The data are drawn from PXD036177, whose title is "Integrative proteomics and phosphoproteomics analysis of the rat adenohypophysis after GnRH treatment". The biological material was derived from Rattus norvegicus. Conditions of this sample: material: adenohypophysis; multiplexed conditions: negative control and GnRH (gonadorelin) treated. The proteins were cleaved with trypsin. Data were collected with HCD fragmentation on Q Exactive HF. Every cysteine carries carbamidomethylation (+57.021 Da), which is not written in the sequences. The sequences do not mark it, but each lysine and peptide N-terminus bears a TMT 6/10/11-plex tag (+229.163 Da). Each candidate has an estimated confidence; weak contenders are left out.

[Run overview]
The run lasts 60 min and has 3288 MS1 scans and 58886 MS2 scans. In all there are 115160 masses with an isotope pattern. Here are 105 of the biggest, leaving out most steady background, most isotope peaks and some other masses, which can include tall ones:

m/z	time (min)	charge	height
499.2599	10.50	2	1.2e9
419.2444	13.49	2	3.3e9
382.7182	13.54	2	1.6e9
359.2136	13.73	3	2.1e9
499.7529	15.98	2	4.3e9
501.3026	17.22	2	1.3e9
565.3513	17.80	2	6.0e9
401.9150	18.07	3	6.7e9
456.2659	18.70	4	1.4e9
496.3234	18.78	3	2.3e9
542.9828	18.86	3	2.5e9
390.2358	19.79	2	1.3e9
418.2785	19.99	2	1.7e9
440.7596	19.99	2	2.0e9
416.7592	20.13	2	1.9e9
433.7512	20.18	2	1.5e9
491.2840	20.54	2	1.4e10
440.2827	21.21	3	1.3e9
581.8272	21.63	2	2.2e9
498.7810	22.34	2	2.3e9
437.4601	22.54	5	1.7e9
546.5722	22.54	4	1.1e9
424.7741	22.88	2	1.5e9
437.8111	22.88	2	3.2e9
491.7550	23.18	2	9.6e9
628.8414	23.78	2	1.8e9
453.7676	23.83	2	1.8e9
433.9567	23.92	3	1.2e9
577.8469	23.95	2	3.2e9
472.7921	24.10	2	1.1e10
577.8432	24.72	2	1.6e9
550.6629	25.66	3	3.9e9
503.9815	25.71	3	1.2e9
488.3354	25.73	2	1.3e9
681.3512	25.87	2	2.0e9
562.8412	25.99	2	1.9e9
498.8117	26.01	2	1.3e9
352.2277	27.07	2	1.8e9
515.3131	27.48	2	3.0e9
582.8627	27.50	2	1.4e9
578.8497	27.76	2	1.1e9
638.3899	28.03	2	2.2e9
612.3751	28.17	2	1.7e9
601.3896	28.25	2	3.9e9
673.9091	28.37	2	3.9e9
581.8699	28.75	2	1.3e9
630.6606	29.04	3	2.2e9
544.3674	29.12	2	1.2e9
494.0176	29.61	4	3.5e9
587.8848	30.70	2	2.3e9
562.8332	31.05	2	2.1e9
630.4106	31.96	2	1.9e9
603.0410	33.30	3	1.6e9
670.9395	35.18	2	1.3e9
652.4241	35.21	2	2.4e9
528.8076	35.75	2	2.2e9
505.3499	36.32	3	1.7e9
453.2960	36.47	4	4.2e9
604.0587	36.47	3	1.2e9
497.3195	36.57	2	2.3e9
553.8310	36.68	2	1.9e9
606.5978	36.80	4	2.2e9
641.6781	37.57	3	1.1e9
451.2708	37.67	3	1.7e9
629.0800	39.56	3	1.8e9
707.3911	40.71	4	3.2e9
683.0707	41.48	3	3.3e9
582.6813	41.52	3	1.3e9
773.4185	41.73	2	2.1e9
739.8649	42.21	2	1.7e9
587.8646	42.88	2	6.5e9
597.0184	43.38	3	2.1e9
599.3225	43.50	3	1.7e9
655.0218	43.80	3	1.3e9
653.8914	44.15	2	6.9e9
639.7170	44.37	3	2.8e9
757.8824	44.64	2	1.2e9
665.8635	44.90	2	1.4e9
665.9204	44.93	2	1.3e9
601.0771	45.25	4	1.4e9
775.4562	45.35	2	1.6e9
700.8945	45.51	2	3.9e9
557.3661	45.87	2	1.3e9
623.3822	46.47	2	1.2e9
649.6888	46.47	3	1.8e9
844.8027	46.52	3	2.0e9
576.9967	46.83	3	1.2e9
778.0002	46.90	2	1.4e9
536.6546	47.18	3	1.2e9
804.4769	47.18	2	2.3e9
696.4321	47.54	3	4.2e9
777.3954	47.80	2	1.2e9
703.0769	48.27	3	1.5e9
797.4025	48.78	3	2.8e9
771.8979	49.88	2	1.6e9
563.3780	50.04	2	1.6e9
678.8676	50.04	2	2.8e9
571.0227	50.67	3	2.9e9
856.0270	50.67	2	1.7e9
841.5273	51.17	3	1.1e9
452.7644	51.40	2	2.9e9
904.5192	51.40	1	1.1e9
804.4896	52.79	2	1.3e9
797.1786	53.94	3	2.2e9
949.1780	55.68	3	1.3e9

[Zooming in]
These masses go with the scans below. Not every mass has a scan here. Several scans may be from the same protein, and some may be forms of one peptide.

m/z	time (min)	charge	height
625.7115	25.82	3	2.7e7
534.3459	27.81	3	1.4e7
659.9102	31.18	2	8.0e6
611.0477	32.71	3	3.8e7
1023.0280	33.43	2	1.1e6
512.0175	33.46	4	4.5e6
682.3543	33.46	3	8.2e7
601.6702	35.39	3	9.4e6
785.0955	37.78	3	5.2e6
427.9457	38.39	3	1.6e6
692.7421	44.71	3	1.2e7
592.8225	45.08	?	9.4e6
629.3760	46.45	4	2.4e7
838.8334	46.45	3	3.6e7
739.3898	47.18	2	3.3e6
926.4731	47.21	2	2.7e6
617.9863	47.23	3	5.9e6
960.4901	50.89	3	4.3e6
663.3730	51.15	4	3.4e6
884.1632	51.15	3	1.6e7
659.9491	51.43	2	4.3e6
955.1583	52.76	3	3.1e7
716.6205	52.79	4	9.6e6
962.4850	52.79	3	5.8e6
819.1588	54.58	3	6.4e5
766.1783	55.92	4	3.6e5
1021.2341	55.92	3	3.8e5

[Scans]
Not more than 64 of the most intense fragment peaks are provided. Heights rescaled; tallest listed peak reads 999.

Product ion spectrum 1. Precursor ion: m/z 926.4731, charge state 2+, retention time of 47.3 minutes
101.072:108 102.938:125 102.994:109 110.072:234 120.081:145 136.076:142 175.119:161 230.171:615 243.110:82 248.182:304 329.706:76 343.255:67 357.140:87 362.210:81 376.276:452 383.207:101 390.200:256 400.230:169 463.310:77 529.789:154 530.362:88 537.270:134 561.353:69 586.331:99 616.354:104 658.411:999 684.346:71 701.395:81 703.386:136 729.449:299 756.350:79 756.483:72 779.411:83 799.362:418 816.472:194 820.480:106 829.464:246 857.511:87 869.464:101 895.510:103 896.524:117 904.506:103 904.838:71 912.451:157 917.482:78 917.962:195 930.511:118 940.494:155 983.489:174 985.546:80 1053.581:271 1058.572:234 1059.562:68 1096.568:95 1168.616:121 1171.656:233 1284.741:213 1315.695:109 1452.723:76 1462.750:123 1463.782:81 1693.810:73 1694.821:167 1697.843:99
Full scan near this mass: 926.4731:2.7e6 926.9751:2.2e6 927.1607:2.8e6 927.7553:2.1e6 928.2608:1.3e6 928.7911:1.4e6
Peak assignments:
mz,ion
175.119,y1
400.230,y4
869.464,y8
940.494,y9
1053.581,y10
1168.616,y11
1315.695,y12
1462.750,y13
390.200,b1
537.270,b2
684.346,b3
799.362,b4
912.451,b5
983.489,b6
1096.568,b7
1452.723,b10
383.207,y4-NH3
362.210,a1
917.482,precursor-H2O^2
917.962,precursor-NH3^2
101.072,immonium Q
120.081,immonium F
230.171,intact tag
Match: CFFDIAINNQPAGR
Match confidence: 99%
From: Peptidyl-prolyl cis-trans isomerase G (Ppig, O55035)

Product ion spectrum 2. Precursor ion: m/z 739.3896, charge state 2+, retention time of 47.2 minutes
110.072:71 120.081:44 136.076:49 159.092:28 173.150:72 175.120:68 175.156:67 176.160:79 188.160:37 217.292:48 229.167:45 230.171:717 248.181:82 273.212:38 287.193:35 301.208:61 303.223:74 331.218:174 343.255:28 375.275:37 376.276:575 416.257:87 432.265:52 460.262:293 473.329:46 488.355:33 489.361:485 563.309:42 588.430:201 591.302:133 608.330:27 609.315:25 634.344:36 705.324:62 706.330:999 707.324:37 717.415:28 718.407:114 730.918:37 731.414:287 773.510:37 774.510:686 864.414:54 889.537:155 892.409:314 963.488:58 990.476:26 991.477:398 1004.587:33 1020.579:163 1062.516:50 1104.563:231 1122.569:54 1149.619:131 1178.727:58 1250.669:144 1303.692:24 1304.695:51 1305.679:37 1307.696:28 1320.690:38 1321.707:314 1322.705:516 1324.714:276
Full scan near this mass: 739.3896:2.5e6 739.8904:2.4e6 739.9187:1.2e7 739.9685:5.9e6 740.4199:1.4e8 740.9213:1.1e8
Peak assignments:
mz,ion
175.120,y1
416.257,b1
1062.516,b7
159.092,immonium W
230.171,intact tag
Match: WISAMEDQLR
Match confidence: 90%
From: Spectrin beta chain (LOC314251, A6HCB4)

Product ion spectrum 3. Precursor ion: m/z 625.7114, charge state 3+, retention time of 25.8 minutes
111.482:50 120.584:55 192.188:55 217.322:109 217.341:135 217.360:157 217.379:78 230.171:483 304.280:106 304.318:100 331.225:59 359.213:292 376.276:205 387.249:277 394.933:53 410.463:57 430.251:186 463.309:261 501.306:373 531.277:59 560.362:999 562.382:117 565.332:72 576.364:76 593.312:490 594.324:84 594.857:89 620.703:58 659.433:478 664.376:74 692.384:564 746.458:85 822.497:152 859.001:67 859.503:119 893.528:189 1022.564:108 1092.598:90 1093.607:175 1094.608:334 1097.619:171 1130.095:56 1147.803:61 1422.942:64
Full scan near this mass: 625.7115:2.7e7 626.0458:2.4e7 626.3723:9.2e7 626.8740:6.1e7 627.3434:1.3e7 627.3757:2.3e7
Peak assignments:
mz,ion
376.276,y1
463.309,y2
562.382,y3
659.433,y4
746.458,y5
387.249,b3^2
501.306,b5^2
565.332,b6^2
230.171,intact tag
Match: KADIDQSPVSK
Match confidence: 99%
From: Peptidyl-prolyl cis-trans isomerase G (Ppig, O55035)

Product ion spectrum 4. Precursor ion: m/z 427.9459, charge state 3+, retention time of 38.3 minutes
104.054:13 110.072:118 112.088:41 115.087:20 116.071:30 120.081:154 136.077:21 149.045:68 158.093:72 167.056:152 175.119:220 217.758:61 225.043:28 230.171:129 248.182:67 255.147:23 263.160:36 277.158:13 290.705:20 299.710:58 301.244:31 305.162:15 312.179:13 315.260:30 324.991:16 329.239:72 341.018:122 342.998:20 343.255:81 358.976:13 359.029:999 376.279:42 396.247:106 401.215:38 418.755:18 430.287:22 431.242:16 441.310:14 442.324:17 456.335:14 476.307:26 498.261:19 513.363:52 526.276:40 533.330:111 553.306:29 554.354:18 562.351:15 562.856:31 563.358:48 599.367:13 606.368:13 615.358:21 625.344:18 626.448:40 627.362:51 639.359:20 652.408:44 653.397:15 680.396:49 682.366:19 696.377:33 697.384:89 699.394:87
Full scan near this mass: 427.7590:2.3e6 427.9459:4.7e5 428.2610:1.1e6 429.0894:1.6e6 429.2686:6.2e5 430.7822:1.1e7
Peak assignments:
mz,ion
175.119,y1
401.215,y3
343.255,b1
456.335,b2
513.363,b3
626.448,b4
441.310,b6^2
554.354,b8^2
158.093,y1-NH3
639.359,y5-NH3
315.260,a1
112.088,immonium R-NH3
230.171,intact tag
Match: LLGLVRPER
Match confidence: 95%
From: ATP-binding cassette sub-family B member 10, mitochondrial (Abcb10, Q5FVL8)

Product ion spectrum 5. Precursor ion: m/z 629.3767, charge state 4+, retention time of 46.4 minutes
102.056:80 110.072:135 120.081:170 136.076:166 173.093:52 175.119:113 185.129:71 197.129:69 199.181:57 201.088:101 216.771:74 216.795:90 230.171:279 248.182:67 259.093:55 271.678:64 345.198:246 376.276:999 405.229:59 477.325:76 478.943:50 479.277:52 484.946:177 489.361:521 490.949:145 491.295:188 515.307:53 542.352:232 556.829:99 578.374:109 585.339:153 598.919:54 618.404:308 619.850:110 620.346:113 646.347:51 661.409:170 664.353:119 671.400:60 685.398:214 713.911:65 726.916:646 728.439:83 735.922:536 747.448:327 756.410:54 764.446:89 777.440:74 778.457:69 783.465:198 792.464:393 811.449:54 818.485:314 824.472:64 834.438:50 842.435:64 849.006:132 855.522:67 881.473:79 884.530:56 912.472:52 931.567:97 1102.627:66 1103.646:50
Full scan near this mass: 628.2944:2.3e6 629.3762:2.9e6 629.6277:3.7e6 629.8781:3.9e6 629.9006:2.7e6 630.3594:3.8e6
Peak assignments:
mz,ion
376.276,y1
489.361,y2
618.404,y3
747.448,y4
818.485,y5
931.567,y6
345.198,b1
556.829,b7^2
585.339,b8^2
685.398,b10^2
735.922,b11^2
792.464,b12^2
849.006,b13^2
884.530,b14^2
619.850,b9-H2O^2
620.346,b9-NH3^2
726.916,b11-H2O^2
783.465,b12-H2O^2
173.093,internal-AE-CO
185.129,internal-LA
201.088,internal-AE
259.093,internal-EE
102.056,immonium E
230.171,intact tag
Match: N[+0.9840]GKPAGQGSITILAEEIK
Match confidence: 99%
From: Copine 3 (Cpne3, D3ZLA3)

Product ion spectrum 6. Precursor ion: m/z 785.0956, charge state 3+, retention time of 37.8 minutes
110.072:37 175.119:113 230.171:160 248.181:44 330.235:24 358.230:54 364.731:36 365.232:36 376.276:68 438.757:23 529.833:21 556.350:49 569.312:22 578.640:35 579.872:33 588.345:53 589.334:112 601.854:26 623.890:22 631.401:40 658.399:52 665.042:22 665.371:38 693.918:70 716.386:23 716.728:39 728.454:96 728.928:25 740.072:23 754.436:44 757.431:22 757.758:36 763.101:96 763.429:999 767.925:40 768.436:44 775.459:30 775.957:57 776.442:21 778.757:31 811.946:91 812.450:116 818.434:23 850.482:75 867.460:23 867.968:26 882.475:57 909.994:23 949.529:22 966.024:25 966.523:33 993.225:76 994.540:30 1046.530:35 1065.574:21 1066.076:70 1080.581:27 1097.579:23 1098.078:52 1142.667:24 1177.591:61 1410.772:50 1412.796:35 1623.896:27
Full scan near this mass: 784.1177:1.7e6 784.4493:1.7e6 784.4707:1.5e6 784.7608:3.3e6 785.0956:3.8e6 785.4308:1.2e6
Peak assignments:
mz,ion
175.119,y1
589.334,y5
1177.591,y10
767.925,y11^2
867.968,y13^2
358.230,b1
818.434,b5
588.345,b6^2
882.475,b11^2
754.436,b5-CH4SO
1080.581,b15-H2O^2
330.235,a1
763.429,precursor-CH4SO^3
778.757,precursor-H2O^3
230.171,intact tag
Match: QLM[+15.9949]AEKPQFTDVVSER isolated at M+1
Match confidence: 70%
From: Spectrin beta chain (LOC314251, A6HCB4), if the peptide is right

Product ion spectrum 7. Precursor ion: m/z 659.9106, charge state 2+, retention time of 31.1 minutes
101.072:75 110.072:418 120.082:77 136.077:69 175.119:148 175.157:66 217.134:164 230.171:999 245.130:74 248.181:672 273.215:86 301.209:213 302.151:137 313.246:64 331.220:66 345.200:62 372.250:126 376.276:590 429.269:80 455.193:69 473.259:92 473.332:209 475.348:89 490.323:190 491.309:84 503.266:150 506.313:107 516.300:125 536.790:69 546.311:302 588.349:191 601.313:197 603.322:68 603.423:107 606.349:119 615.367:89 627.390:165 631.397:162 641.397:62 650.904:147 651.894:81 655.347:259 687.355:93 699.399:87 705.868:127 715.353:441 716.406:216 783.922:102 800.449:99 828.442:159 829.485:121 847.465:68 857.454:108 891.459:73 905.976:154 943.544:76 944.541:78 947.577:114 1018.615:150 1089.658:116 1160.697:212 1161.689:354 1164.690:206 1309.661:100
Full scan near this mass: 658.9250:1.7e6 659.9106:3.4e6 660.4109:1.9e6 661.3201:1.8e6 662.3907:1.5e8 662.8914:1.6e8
Peak assignments:
mz,ion
376.276,y1
490.323,y2
947.577,y7
1018.615,y8
301.209,b1
372.250,b2
429.269,b3
516.300,b4
603.322,b5
716.406,b6
829.485,b7
943.544,b8
273.215,a1
650.904,precursor-H2O^2
230.171,intact tag
944.541,b8 iso1
Match: AAGSSLLNK
Match confidence: 99%
From: O-phosphoseryl-tRNA(Sec) selenium transferase (Sepsecs, A6IJH3)

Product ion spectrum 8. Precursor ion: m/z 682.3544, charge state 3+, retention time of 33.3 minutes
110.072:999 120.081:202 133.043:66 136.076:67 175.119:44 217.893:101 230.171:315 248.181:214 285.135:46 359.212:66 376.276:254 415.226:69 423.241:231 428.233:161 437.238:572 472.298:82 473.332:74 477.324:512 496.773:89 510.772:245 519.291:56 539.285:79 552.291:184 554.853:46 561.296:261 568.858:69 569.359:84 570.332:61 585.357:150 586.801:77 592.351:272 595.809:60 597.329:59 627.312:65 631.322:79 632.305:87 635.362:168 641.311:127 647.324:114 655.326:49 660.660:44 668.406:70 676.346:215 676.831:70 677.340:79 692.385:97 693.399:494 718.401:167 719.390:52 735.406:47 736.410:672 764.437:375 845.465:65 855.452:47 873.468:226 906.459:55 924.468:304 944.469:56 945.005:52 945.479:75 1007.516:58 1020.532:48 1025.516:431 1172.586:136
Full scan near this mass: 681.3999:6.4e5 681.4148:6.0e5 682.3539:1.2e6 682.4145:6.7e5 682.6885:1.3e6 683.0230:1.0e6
Peak assignments:
mz,ion
376.276,y1
477.324,y2
592.351,y3
693.399,y4
764.437,y5
924.468,y6
1025.516,y7
1172.586,y8
586.801,y8^2
655.326,y9^2
359.212,b1
472.298,b2
635.362,b3
736.410,b4
873.468,b5
437.238,b5^2
1020.532,b6
510.772,b6^2
561.296,b7^2
641.311,b8^2
676.831,b9^2
906.459,y6-H2O
718.401,b4-H2O
855.452,b5-H2O
428.233,b5-H2O^2
552.291,b7-H2O^2
632.305,b8-H2O^2
676.346,precursor-H2O^3
285.135,internal-HF
110.072,immonium H
120.081,immonium F
133.043,immonium C(cam)
136.076,immonium Y
230.171,intact tag
Match: EIYTHFTCATDTK
Match confidence: 99%
From: Guanine nucleotide-binding protein G(i) subunit alpha-2 (Gnai2, P04897) (or a close relative)

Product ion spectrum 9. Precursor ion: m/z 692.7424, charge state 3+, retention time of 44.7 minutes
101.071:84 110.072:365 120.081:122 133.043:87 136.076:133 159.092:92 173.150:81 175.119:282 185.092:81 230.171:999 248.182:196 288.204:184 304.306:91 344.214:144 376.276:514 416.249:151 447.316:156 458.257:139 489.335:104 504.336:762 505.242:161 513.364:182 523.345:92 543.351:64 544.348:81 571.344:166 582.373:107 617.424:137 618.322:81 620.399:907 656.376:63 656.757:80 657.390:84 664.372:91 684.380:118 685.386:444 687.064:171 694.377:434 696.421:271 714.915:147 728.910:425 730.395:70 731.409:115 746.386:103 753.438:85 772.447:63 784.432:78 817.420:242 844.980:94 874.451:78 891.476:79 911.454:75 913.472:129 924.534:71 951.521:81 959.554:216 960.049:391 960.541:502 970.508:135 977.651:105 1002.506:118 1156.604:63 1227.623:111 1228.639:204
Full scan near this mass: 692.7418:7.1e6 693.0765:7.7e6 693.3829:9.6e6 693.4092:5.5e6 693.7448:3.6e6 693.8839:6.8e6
Peak assignments:
mz,ion
376.276,y1
523.345,y2
620.399,y3
977.651,y4
489.335,y4^2
582.373,y5^2
696.421,y7^2
753.438,y8^2
344.214,b1
458.257,b2
571.344,b3
685.386,b4
913.472,b6
728.910,b8^2
543.351,a3
657.390,a4
687.064,precursor-NH3^3
120.081,immonium F
159.092,immonium W
230.171,intact tag
Match: NNLNPMWKPFK
Match confidence: 99%
From: Copine 3 (Cpne3, D3ZLA3)
Likely co-fragmented peptide: WWQSPPLSR, 2+, precursor 693.38. Ions: y1 175.119, y6 656.376, y7 784.432, b4 817.420, y8 970.508

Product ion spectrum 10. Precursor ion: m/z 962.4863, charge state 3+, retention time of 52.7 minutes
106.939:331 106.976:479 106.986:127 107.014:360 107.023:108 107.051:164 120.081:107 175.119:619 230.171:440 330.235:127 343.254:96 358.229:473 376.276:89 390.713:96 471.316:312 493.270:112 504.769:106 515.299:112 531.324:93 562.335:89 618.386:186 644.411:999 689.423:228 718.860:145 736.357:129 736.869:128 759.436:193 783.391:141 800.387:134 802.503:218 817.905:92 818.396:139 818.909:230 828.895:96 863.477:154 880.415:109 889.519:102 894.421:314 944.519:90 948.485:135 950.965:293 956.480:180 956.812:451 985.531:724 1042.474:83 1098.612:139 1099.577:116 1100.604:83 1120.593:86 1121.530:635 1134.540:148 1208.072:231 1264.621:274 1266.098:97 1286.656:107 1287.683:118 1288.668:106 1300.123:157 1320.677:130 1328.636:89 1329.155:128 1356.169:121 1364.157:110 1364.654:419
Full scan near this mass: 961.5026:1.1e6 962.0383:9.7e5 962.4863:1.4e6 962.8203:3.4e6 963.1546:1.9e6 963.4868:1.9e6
Peak assignments: -
Match: unknown

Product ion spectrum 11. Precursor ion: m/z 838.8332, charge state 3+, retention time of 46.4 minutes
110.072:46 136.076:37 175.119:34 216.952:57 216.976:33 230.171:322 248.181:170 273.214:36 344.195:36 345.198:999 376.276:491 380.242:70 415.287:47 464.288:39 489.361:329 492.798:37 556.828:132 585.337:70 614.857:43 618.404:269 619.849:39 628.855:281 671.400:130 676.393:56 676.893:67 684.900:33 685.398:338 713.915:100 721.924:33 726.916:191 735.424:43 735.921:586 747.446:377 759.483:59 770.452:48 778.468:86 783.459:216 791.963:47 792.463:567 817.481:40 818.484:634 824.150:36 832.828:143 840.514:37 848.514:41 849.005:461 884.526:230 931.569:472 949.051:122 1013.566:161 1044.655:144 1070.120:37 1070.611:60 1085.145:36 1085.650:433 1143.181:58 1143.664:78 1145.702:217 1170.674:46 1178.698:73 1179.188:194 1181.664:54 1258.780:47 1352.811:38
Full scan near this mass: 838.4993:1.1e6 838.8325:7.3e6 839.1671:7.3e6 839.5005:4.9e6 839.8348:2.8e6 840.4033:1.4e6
Same neutral mass as scan 5, in a different charge state and at about the same time. The peaks in common include scan 5's b13^2, b14^2, y1, y2, y3, y4, y5 and y6.
Peak assignments:
mz,ion
376.276,y1
489.361,y2
618.404,y3
747.446,y4
818.484,y5
931.569,y6
1044.655,y7
1145.702,y8
1258.780,y9
1085.650,y17^2
345.198,b1
759.483,b3
380.242,b3^2
464.288,b5^2
492.798,b6^2
556.828,b7^2
585.337,b8^2
628.855,b9^2
685.398,b10^2
735.921,b11^2
792.463,b12^2
849.005,b13^2
884.526,b14^2
949.051,b15^2
1013.566,b16^2
619.849,b9-H2O^2
676.393,b10-H2O^2
726.916,b11-H2O^2
783.459,b12-H2O^2
832.828,precursor-H2O^3
415.287,internal-GK
230.171,intact tag
676.893,b10-H2O^2 iso1
Match: N[+0.9840]GKPAGQGSITILAEEIK
Match confidence: 99%
From: Copine 3 (Cpne3, D3ZLA3)

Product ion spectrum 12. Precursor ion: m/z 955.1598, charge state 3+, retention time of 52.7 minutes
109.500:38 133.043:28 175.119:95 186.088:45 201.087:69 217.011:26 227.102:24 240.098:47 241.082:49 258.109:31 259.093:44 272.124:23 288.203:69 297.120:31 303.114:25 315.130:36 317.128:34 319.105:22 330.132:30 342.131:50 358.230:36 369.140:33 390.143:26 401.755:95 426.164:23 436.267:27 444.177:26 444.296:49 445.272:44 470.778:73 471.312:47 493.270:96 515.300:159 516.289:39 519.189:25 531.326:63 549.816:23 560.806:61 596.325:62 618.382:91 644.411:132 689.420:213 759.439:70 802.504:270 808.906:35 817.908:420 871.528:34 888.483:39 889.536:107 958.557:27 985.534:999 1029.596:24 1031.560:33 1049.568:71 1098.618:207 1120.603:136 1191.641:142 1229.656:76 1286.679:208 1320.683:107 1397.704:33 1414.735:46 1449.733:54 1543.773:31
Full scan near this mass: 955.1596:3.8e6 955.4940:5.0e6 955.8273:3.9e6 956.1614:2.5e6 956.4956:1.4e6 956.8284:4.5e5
Peak assignments:
mz,ion
175.119,y1
288.203,y2
444.296,y4
531.326,y5
644.411,y6
759.439,y7
888.483,y8
985.534,y9
493.270,y9^2
1098.618,y10
549.816,y10^2
1229.656,y11
1286.679,y12
1414.735,y13
1543.773,y14
358.230,b1
471.312,b2
618.382,b3
689.420,b4
802.504,b5
889.536,b6
1049.568,b7
1120.603,b8
1191.641,b9
1320.683,b10
1449.733,b11
1397.704,y13-NH3
871.528,b6-H2O
1031.560,b7-H2O
186.088,internal-QG
201.087,internal-AE
227.102,internal-PE
240.098,internal-EQ-H2O
241.082,internal-EE-H2O
258.109,internal-EQ
259.093,internal-EE
272.124,internal-AAE
297.120,internal-EQG-H2O
303.114,internal-CAA
315.130,internal-EQG
317.128,internal-QGM
319.105,internal-SCA
330.132,internal-AEE
342.131,internal-PED
390.143,internal-SCAA
133.043,immonium C(cam)
Match: QLFALSCAAEEQGMLPEDLSGVIR
Match confidence: 99%
From: Guanine nucleotide-binding protein G(i) subunit alpha-2 (Gnai2, P04897)

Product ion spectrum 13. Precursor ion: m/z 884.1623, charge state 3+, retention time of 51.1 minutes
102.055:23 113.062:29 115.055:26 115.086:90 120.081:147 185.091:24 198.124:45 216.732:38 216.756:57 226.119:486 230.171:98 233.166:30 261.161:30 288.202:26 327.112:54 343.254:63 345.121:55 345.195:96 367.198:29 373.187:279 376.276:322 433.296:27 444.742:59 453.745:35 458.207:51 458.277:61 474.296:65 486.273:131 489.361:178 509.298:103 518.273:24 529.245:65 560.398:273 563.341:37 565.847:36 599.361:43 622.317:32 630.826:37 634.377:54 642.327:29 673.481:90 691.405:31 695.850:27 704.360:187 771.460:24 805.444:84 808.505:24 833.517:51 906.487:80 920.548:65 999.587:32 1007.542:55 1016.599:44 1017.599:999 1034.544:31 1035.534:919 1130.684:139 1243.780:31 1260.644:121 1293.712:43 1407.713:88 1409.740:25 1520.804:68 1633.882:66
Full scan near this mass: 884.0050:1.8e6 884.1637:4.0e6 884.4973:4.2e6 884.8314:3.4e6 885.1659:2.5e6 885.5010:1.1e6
Peak assignments:
mz,ion
376.276,y1
489.361,y2
560.398,y3
673.481,y4
833.517,y5
920.548,y6
1017.599,y7
509.298,y7^2
1130.684,y8
565.847,y8^2
1243.780,y9
343.254,b1
563.341,b3
634.377,b4
691.405,b5
805.444,b6
906.487,b7
1035.534,b8
1260.644,b10
1407.713,b11
1520.804,b12
1633.882,b13
999.587,y7-H2O
1007.542,a8
185.091,internal-PS
198.124,internal-PQ-CO
226.119,internal-PQ
233.166,internal-FI-CO
261.161,internal-FI
327.112,internal-PSC-H2O
345.121,internal-PSC
373.187,internal-PQF
458.207,internal-IPSC
486.273,internal-PQFI
529.245,internal-PSCIA
599.361,internal-PQFII
642.327,internal-PSCIAI
102.055,immonium E
120.081,immonium F
230.171,intact tag
Match: LGYAGNTEPQFIIPSCIAIK
Match confidence: 99%
From: Actin-related protein 3 (Actr3, Q4V7C7)

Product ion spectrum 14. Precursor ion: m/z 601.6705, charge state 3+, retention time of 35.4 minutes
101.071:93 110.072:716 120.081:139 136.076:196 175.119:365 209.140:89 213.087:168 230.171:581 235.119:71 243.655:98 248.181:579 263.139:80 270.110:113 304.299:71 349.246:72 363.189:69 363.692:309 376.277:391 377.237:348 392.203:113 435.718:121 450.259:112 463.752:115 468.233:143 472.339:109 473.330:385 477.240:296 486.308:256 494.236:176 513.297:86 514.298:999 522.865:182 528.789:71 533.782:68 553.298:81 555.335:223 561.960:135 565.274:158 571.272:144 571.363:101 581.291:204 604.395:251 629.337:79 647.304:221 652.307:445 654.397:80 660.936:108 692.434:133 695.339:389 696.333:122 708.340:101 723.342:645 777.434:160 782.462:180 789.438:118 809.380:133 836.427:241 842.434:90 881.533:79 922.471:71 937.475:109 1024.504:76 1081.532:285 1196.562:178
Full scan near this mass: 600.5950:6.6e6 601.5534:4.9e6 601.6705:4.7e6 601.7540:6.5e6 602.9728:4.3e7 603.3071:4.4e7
Peak assignments:
mz,ion
175.119,y1
571.272,y4
708.340,y5
809.380,y6
922.471,y7
555.335,b3
654.397,b4
782.462,b5
881.533,b6
101.071,immonium Q
110.072,immonium H
230.171,intact tag
Match: PVEVQVITHHMQR
Match confidence: 65%
Not ruled out: PIDVQVITHHMQR (25%)
Different peptides fit this precursor.

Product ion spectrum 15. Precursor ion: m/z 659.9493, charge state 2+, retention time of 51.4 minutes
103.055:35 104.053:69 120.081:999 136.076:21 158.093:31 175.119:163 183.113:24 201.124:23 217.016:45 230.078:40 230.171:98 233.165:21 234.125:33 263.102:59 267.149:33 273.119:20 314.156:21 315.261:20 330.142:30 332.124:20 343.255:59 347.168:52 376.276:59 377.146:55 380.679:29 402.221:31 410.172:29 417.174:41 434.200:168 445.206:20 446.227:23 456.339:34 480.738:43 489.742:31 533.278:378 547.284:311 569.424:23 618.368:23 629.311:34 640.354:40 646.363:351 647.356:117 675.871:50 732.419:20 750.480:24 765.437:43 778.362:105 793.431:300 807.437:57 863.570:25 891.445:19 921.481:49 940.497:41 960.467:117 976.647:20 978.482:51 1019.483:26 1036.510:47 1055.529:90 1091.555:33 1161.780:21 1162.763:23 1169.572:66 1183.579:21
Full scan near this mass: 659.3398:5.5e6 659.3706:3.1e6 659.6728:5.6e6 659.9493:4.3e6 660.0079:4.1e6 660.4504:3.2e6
Peak assignments:
mz,ion
376.276,y1
750.480,y4
863.570,y5
976.647,y6
343.255,b1
456.339,b2
569.424,b3
315.261,a1
120.081,immonium F
230.171,intact tag
Match: LILFLNK
Match confidence: 45%
Not ruled out: IILFLNK (45%)
These differ only by I and L, which have the same mass.
From: Guanine nucleotide-binding protein G(i) subunit alpha-2 (Gnai2, P04897) (or a close relative)

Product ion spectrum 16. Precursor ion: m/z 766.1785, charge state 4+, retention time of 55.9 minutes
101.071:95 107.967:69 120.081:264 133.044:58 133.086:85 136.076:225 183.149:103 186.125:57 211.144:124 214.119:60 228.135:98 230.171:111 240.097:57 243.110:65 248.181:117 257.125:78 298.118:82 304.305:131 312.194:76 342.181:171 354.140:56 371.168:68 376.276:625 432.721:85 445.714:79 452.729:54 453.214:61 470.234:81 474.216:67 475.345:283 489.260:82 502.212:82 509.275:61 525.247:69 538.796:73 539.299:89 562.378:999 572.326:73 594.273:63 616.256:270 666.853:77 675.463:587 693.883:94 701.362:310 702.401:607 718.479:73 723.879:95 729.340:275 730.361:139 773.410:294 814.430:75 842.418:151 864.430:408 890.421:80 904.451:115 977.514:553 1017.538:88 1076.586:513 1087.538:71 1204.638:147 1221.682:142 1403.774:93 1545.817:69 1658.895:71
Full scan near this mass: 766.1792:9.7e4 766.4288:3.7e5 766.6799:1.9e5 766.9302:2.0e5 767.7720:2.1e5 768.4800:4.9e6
Peak assignments:
mz,ion
376.276,y1
475.345,y2
562.378,y3
675.463,y4
702.401,y10^2
572.326,b3
701.362,b4
864.430,b5
977.514,b6
1076.586,b7
1204.638,b8
1545.817,b11
1658.895,b12
693.883,y10-NH3^2
183.149,internal-IP-CO
186.125,internal-NV-CO
211.144,internal-IP
214.119,internal-NV
228.135,internal-QV
243.110,internal-QN
257.125,internal-QQ
342.181,internal-QNV
371.168,internal-QQN
470.234,internal-VQQN
502.212,internal-PPFC
616.256,internal-PPFCN
729.340,internal-PPFCNL
101.071,immonium Q
120.081,immonium F
133.044,immonium C(cam)
136.076,immonium Y
230.171,intact tag
Match: DQVEYLVQQNVIPPFCNLLSVK
Match confidence: 99%
From: a variant or close relative of Karyopherin subunit alpha 4 (Kpna4, F7FQB8)

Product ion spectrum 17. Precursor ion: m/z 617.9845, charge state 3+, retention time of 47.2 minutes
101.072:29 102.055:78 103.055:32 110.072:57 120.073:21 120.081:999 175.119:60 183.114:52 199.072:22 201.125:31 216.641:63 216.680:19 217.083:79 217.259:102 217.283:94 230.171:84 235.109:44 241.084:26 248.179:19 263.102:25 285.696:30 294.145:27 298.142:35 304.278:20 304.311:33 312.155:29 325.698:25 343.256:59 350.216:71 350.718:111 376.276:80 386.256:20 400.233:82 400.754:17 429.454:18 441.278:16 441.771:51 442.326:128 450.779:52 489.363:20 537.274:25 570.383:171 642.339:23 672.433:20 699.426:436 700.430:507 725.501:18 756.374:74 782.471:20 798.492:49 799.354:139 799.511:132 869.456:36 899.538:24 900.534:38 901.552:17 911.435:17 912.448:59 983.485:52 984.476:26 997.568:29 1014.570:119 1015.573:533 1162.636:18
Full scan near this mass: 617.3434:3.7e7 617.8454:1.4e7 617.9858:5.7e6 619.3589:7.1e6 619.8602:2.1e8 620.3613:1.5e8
Same neutral mass as scan 1, at another charge and at about the same time. The peaks in common include scan 1's b2, b4, b5, b6, y1, y4 and y8.
Peak assignments:
mz,ion
175.119,y1
400.233,y4
642.339,y6
756.374,y7
869.456,y8
537.274,b2
799.354,b4
912.448,b5
983.485,b6
101.072,immonium Q
120.081,immonium F
230.171,intact tag
Match: CFFDIAINNQPAGR
Match confidence: 98%
From: Peptidyl-prolyl cis-trans isomerase G (Ppig, O55035)

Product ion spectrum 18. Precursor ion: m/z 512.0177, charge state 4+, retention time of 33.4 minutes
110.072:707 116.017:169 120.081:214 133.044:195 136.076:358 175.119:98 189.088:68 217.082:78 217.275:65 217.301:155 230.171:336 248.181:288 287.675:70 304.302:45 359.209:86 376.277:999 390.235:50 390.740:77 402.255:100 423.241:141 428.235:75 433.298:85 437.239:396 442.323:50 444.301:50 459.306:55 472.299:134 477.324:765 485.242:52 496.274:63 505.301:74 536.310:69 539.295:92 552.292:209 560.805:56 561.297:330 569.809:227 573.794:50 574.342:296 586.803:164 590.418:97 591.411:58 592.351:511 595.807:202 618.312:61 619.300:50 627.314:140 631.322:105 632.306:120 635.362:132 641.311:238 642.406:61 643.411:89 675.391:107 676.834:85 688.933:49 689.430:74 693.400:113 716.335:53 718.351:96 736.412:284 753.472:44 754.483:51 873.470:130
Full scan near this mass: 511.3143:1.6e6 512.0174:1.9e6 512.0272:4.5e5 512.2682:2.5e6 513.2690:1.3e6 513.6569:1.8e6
The same neutral mass as scan 8, in a different charge state and at about the same time. Shared peaks include that scan's b5^2, b7^2, b8^2, b9^2, y1, y2, y3 and y4.
Peak assignments:
mz,ion
376.277,y1
477.324,y2
592.351,y3
693.400,y4
472.299,b2
635.362,b3
736.412,b4
873.470,b5
437.239,b5^2
561.297,b7^2
641.311,b8^2
676.834,b9^2
574.342,y3-H2O
287.675,y3-H2O^2
675.391,y4-H2O
428.235,b5-H2O^2
552.292,b7-H2O^2
632.306,b8-H2O^2
718.351,b10-H2O^2
444.301,a2
189.088,internal-TD-CO
217.082,internal-TD
110.072,immonium H
120.081,immonium F
133.044,immonium C(cam)
136.076,immonium Y
230.171,intact tag
Match: EIYTHFTCATDTK
Match confidence: 99%
From: Guanine nucleotide-binding protein G(i) subunit alpha-2 (Gnai2, P04897) (or a close relative)

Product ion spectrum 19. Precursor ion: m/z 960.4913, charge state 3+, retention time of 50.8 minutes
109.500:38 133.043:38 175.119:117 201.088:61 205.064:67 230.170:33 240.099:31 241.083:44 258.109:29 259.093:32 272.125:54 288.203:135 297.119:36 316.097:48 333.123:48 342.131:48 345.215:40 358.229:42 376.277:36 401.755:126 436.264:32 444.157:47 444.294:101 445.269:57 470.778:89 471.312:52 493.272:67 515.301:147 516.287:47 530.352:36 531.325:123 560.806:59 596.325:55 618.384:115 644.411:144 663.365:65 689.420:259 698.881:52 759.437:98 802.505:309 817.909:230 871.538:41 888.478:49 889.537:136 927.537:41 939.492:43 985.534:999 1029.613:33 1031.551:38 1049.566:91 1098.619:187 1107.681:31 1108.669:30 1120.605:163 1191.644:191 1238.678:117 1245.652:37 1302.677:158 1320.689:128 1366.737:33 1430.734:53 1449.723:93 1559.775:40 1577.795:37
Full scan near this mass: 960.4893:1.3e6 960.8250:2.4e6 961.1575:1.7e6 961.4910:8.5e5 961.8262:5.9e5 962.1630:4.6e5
Compared with scan 12, this peptide measures about 15.99 Da heavier. Recurring here: scan 12's y4, y5, y6, y7, y8, y9, y9^2 and y10. Moved by the same mass: scan 12's y11 to 1245.652, y12 to 1302.677, y13 to 1430.734, y14 to 1559.775.
Peak assignments:
mz,ion
175.119,y1
288.203,y2
444.294,y4
531.325,y5
644.411,y6
759.437,y7
888.478,y8
985.534,y9
493.272,y9^2
1098.619,y10
1245.652,y11
1302.677,y12
1430.734,y13
1559.775,y14
358.229,b1
471.312,b2
618.384,b3
689.420,b4
802.505,b5
889.537,b6
1049.566,b7
1120.605,b8
1191.644,b9
1320.689,b10
1449.723,b11
1577.795,b12
1238.678,y12-CH4SO
1366.737,y13-CH4SO
1031.551,b7-H2O
201.088,internal-AE
205.064,internal-GM[+15.9949]
240.099,internal-EQ-H2O
241.083,internal-EE-H2O
258.109,internal-EQ
259.093,internal-EE
272.125,internal-AAE
333.123,internal-QGM[+15.9949]
342.131,internal-PED
133.043,immonium C(cam)
230.170,intact tag
Match: QLFALSCAAEEQGM[+15.9949]LPEDLSGVIR
Match confidence: 99%
From: Guanine nucleotide-binding protein G(i) subunit alpha-2 (Gnai2, P04897)

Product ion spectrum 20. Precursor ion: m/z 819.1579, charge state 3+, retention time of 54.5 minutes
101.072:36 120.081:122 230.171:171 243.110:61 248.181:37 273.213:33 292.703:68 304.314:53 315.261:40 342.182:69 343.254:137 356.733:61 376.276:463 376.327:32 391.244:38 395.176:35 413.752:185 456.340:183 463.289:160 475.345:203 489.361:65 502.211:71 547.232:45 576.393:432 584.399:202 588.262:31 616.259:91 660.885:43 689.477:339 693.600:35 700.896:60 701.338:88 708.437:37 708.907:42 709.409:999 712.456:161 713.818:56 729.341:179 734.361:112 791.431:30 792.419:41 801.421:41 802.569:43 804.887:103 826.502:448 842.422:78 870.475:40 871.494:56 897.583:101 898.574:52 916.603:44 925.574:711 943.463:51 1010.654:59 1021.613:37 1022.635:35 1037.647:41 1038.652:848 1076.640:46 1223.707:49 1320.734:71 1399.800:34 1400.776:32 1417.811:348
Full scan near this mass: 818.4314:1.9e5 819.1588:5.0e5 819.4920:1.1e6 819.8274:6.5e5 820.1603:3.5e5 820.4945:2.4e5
Peak assignments:
mz,ion
376.276,y1
475.345,y2
576.393,y3
689.477,y4
802.569,y5
916.603,y6
1076.640,y7
1223.707,y8
660.885,y9^2
1417.811,y10
709.409,y10^2
343.254,b1
456.340,b2
584.399,b3
712.456,b4
826.502,b5
925.574,b6
1038.652,b7
1399.800,y10-H2O
1400.776,y10-NH3
700.896,y10-NH3^2
315.261,a1
1010.654,a7
243.110,internal-QN
342.182,internal-PPF
502.211,internal-PPFC
616.259,internal-PPFCN
729.341,internal-PPFCNL
101.072,immonium Q
120.081,immonium F
230.171,intact tag
Match: LIQQNVIPPFCNLLTVK
Match confidence: 99%
From: Karyopherin subunit alpha 4 (Kpna4, F7FQB8)

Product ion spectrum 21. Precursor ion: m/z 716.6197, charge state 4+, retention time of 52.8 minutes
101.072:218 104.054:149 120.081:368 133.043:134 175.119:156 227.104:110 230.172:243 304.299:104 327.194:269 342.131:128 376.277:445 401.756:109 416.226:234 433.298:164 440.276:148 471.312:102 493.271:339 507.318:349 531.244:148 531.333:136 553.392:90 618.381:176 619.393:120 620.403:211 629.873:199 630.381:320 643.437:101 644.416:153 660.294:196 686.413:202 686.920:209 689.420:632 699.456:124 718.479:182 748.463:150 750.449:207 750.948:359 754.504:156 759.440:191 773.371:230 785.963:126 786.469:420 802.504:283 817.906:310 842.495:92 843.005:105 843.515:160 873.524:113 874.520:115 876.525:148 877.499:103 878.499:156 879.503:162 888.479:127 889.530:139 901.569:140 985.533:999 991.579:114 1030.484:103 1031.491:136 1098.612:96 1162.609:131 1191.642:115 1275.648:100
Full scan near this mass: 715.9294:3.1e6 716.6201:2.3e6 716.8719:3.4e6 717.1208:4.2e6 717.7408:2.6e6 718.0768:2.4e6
Same neutral mass as scan 12, in a different charge state and at about the same time. The peaks in common include that scan's y1, y5, y6, y7, y8, y9, y9^2 and y10.
Peak assignments:
mz,ion
175.119,y1
531.333,y5
644.416,y6
759.440,y7
888.479,y8
985.533,y9
493.271,y9^2
1098.612,y10
1031.491,y19^2
471.312,b2
618.381,b3
689.420,b4
802.504,b5
889.530,b6
1191.642,b9
342.131,internal-PED
101.072,immonium Q
104.054,immonium M
120.081,immonium F
133.043,immonium C(cam)
230.172,intact tag
Match: QLFALSCAAEEQGMLPEDLSGVIR
Match confidence: 99%
From: Guanine nucleotide-binding protein G(i) subunit alpha-2 (Gnai2, P04897)

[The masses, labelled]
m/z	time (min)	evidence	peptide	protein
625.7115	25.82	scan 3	KADIDQSPVSK	Ppig
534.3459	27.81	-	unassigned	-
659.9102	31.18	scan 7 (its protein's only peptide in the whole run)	AAGSSLLNK	Sepsecs (rests on one peptide)
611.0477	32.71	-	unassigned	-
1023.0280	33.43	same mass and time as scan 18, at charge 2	EIYTHFTCATDTK	Gnai2 (or a close relative)
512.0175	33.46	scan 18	EIYTHFTCATDTK	Gnai2 (or a close relative)
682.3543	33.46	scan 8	EIYTHFTCATDTK	Gnai2 (or a close relative)
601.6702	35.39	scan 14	PVEVQVITHHMQR (uncertain)	-
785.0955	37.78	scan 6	QLM[+15.9949]AEKPQFTDVVSER isolated at M+1 (uncertain)	Spectrin beta chain (A6HCB4), if the peptide is right
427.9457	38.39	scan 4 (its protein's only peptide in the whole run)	LLGLVRPER	Abcb10 (rests on one peptide)
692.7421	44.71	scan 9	NNLNPMWKPFK	Cpne3
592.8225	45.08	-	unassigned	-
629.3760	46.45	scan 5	N[+0.9840]GKPAGQGSITILAEEIK	Cpne3
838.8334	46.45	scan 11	N[+0.9840]GKPAGQGSITILAEEIK	Cpne3
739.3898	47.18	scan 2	WISAMEDQLR	Spectrin beta chain (A6HCB4)
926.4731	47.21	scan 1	CFFDIAINNQPAGR	Ppig
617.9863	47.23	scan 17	CFFDIAINNQPAGR	Ppig
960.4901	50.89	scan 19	QLFALSCAAEEQGM[+15.9949]LPEDLSGVIR	Gnai2
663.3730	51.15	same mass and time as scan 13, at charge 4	LGYAGNTEPQFIIPSCIAIK	Actr3
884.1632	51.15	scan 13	LGYAGNTEPQFIIPSCIAIK	Actr3
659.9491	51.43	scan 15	LILFLNK (I or L uncertain)	Gnai2 (or a close relative)
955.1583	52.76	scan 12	QLFALSCAAEEQGMLPEDLSGVIR	Gnai2
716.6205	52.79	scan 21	QLFALSCAAEEQGMLPEDLSGVIR	Gnai2
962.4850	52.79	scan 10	unassigned	-
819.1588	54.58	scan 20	LIQQNVIPPFCNLLTVK	Kpna4
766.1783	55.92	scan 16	DQVEYLVQQNVIPPFCNLLSVK	a variant or close relative of Kpna4
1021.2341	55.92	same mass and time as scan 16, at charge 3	DQVEYLVQQNVIPPFCNLLSVK	a variant or close relative of Kpna4

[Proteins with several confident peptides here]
- Scans 1, 3 and 17: 2 peptides of Peptidyl-prolyl cis-trans isomerase G (Ppig, O55035). These scans cover residues 10-23 and 679-689 of its 752 residues.
- Scans 5, 9 and 11: 2 peptides of Copine 3 (Cpne3, D3ZLA3). These scans cover residues 214-231 and 280-290 of its 628 residues.
- Scans 8, 12, 15, 18, 19 and 21: 3 peptides of Guanine nucleotide-binding protein G(i) subunit alpha-2 (Gnai2, P04897). These scans cover residues 106-129, 265-271 and 319-331 of its 355 residues. 2 of the peptides could also come from a close relative.
- Scans 16 and 20: 2 peptides of Karyopherin subunit alpha 4 (Kpna4, F7FQB8) or of its close relatives.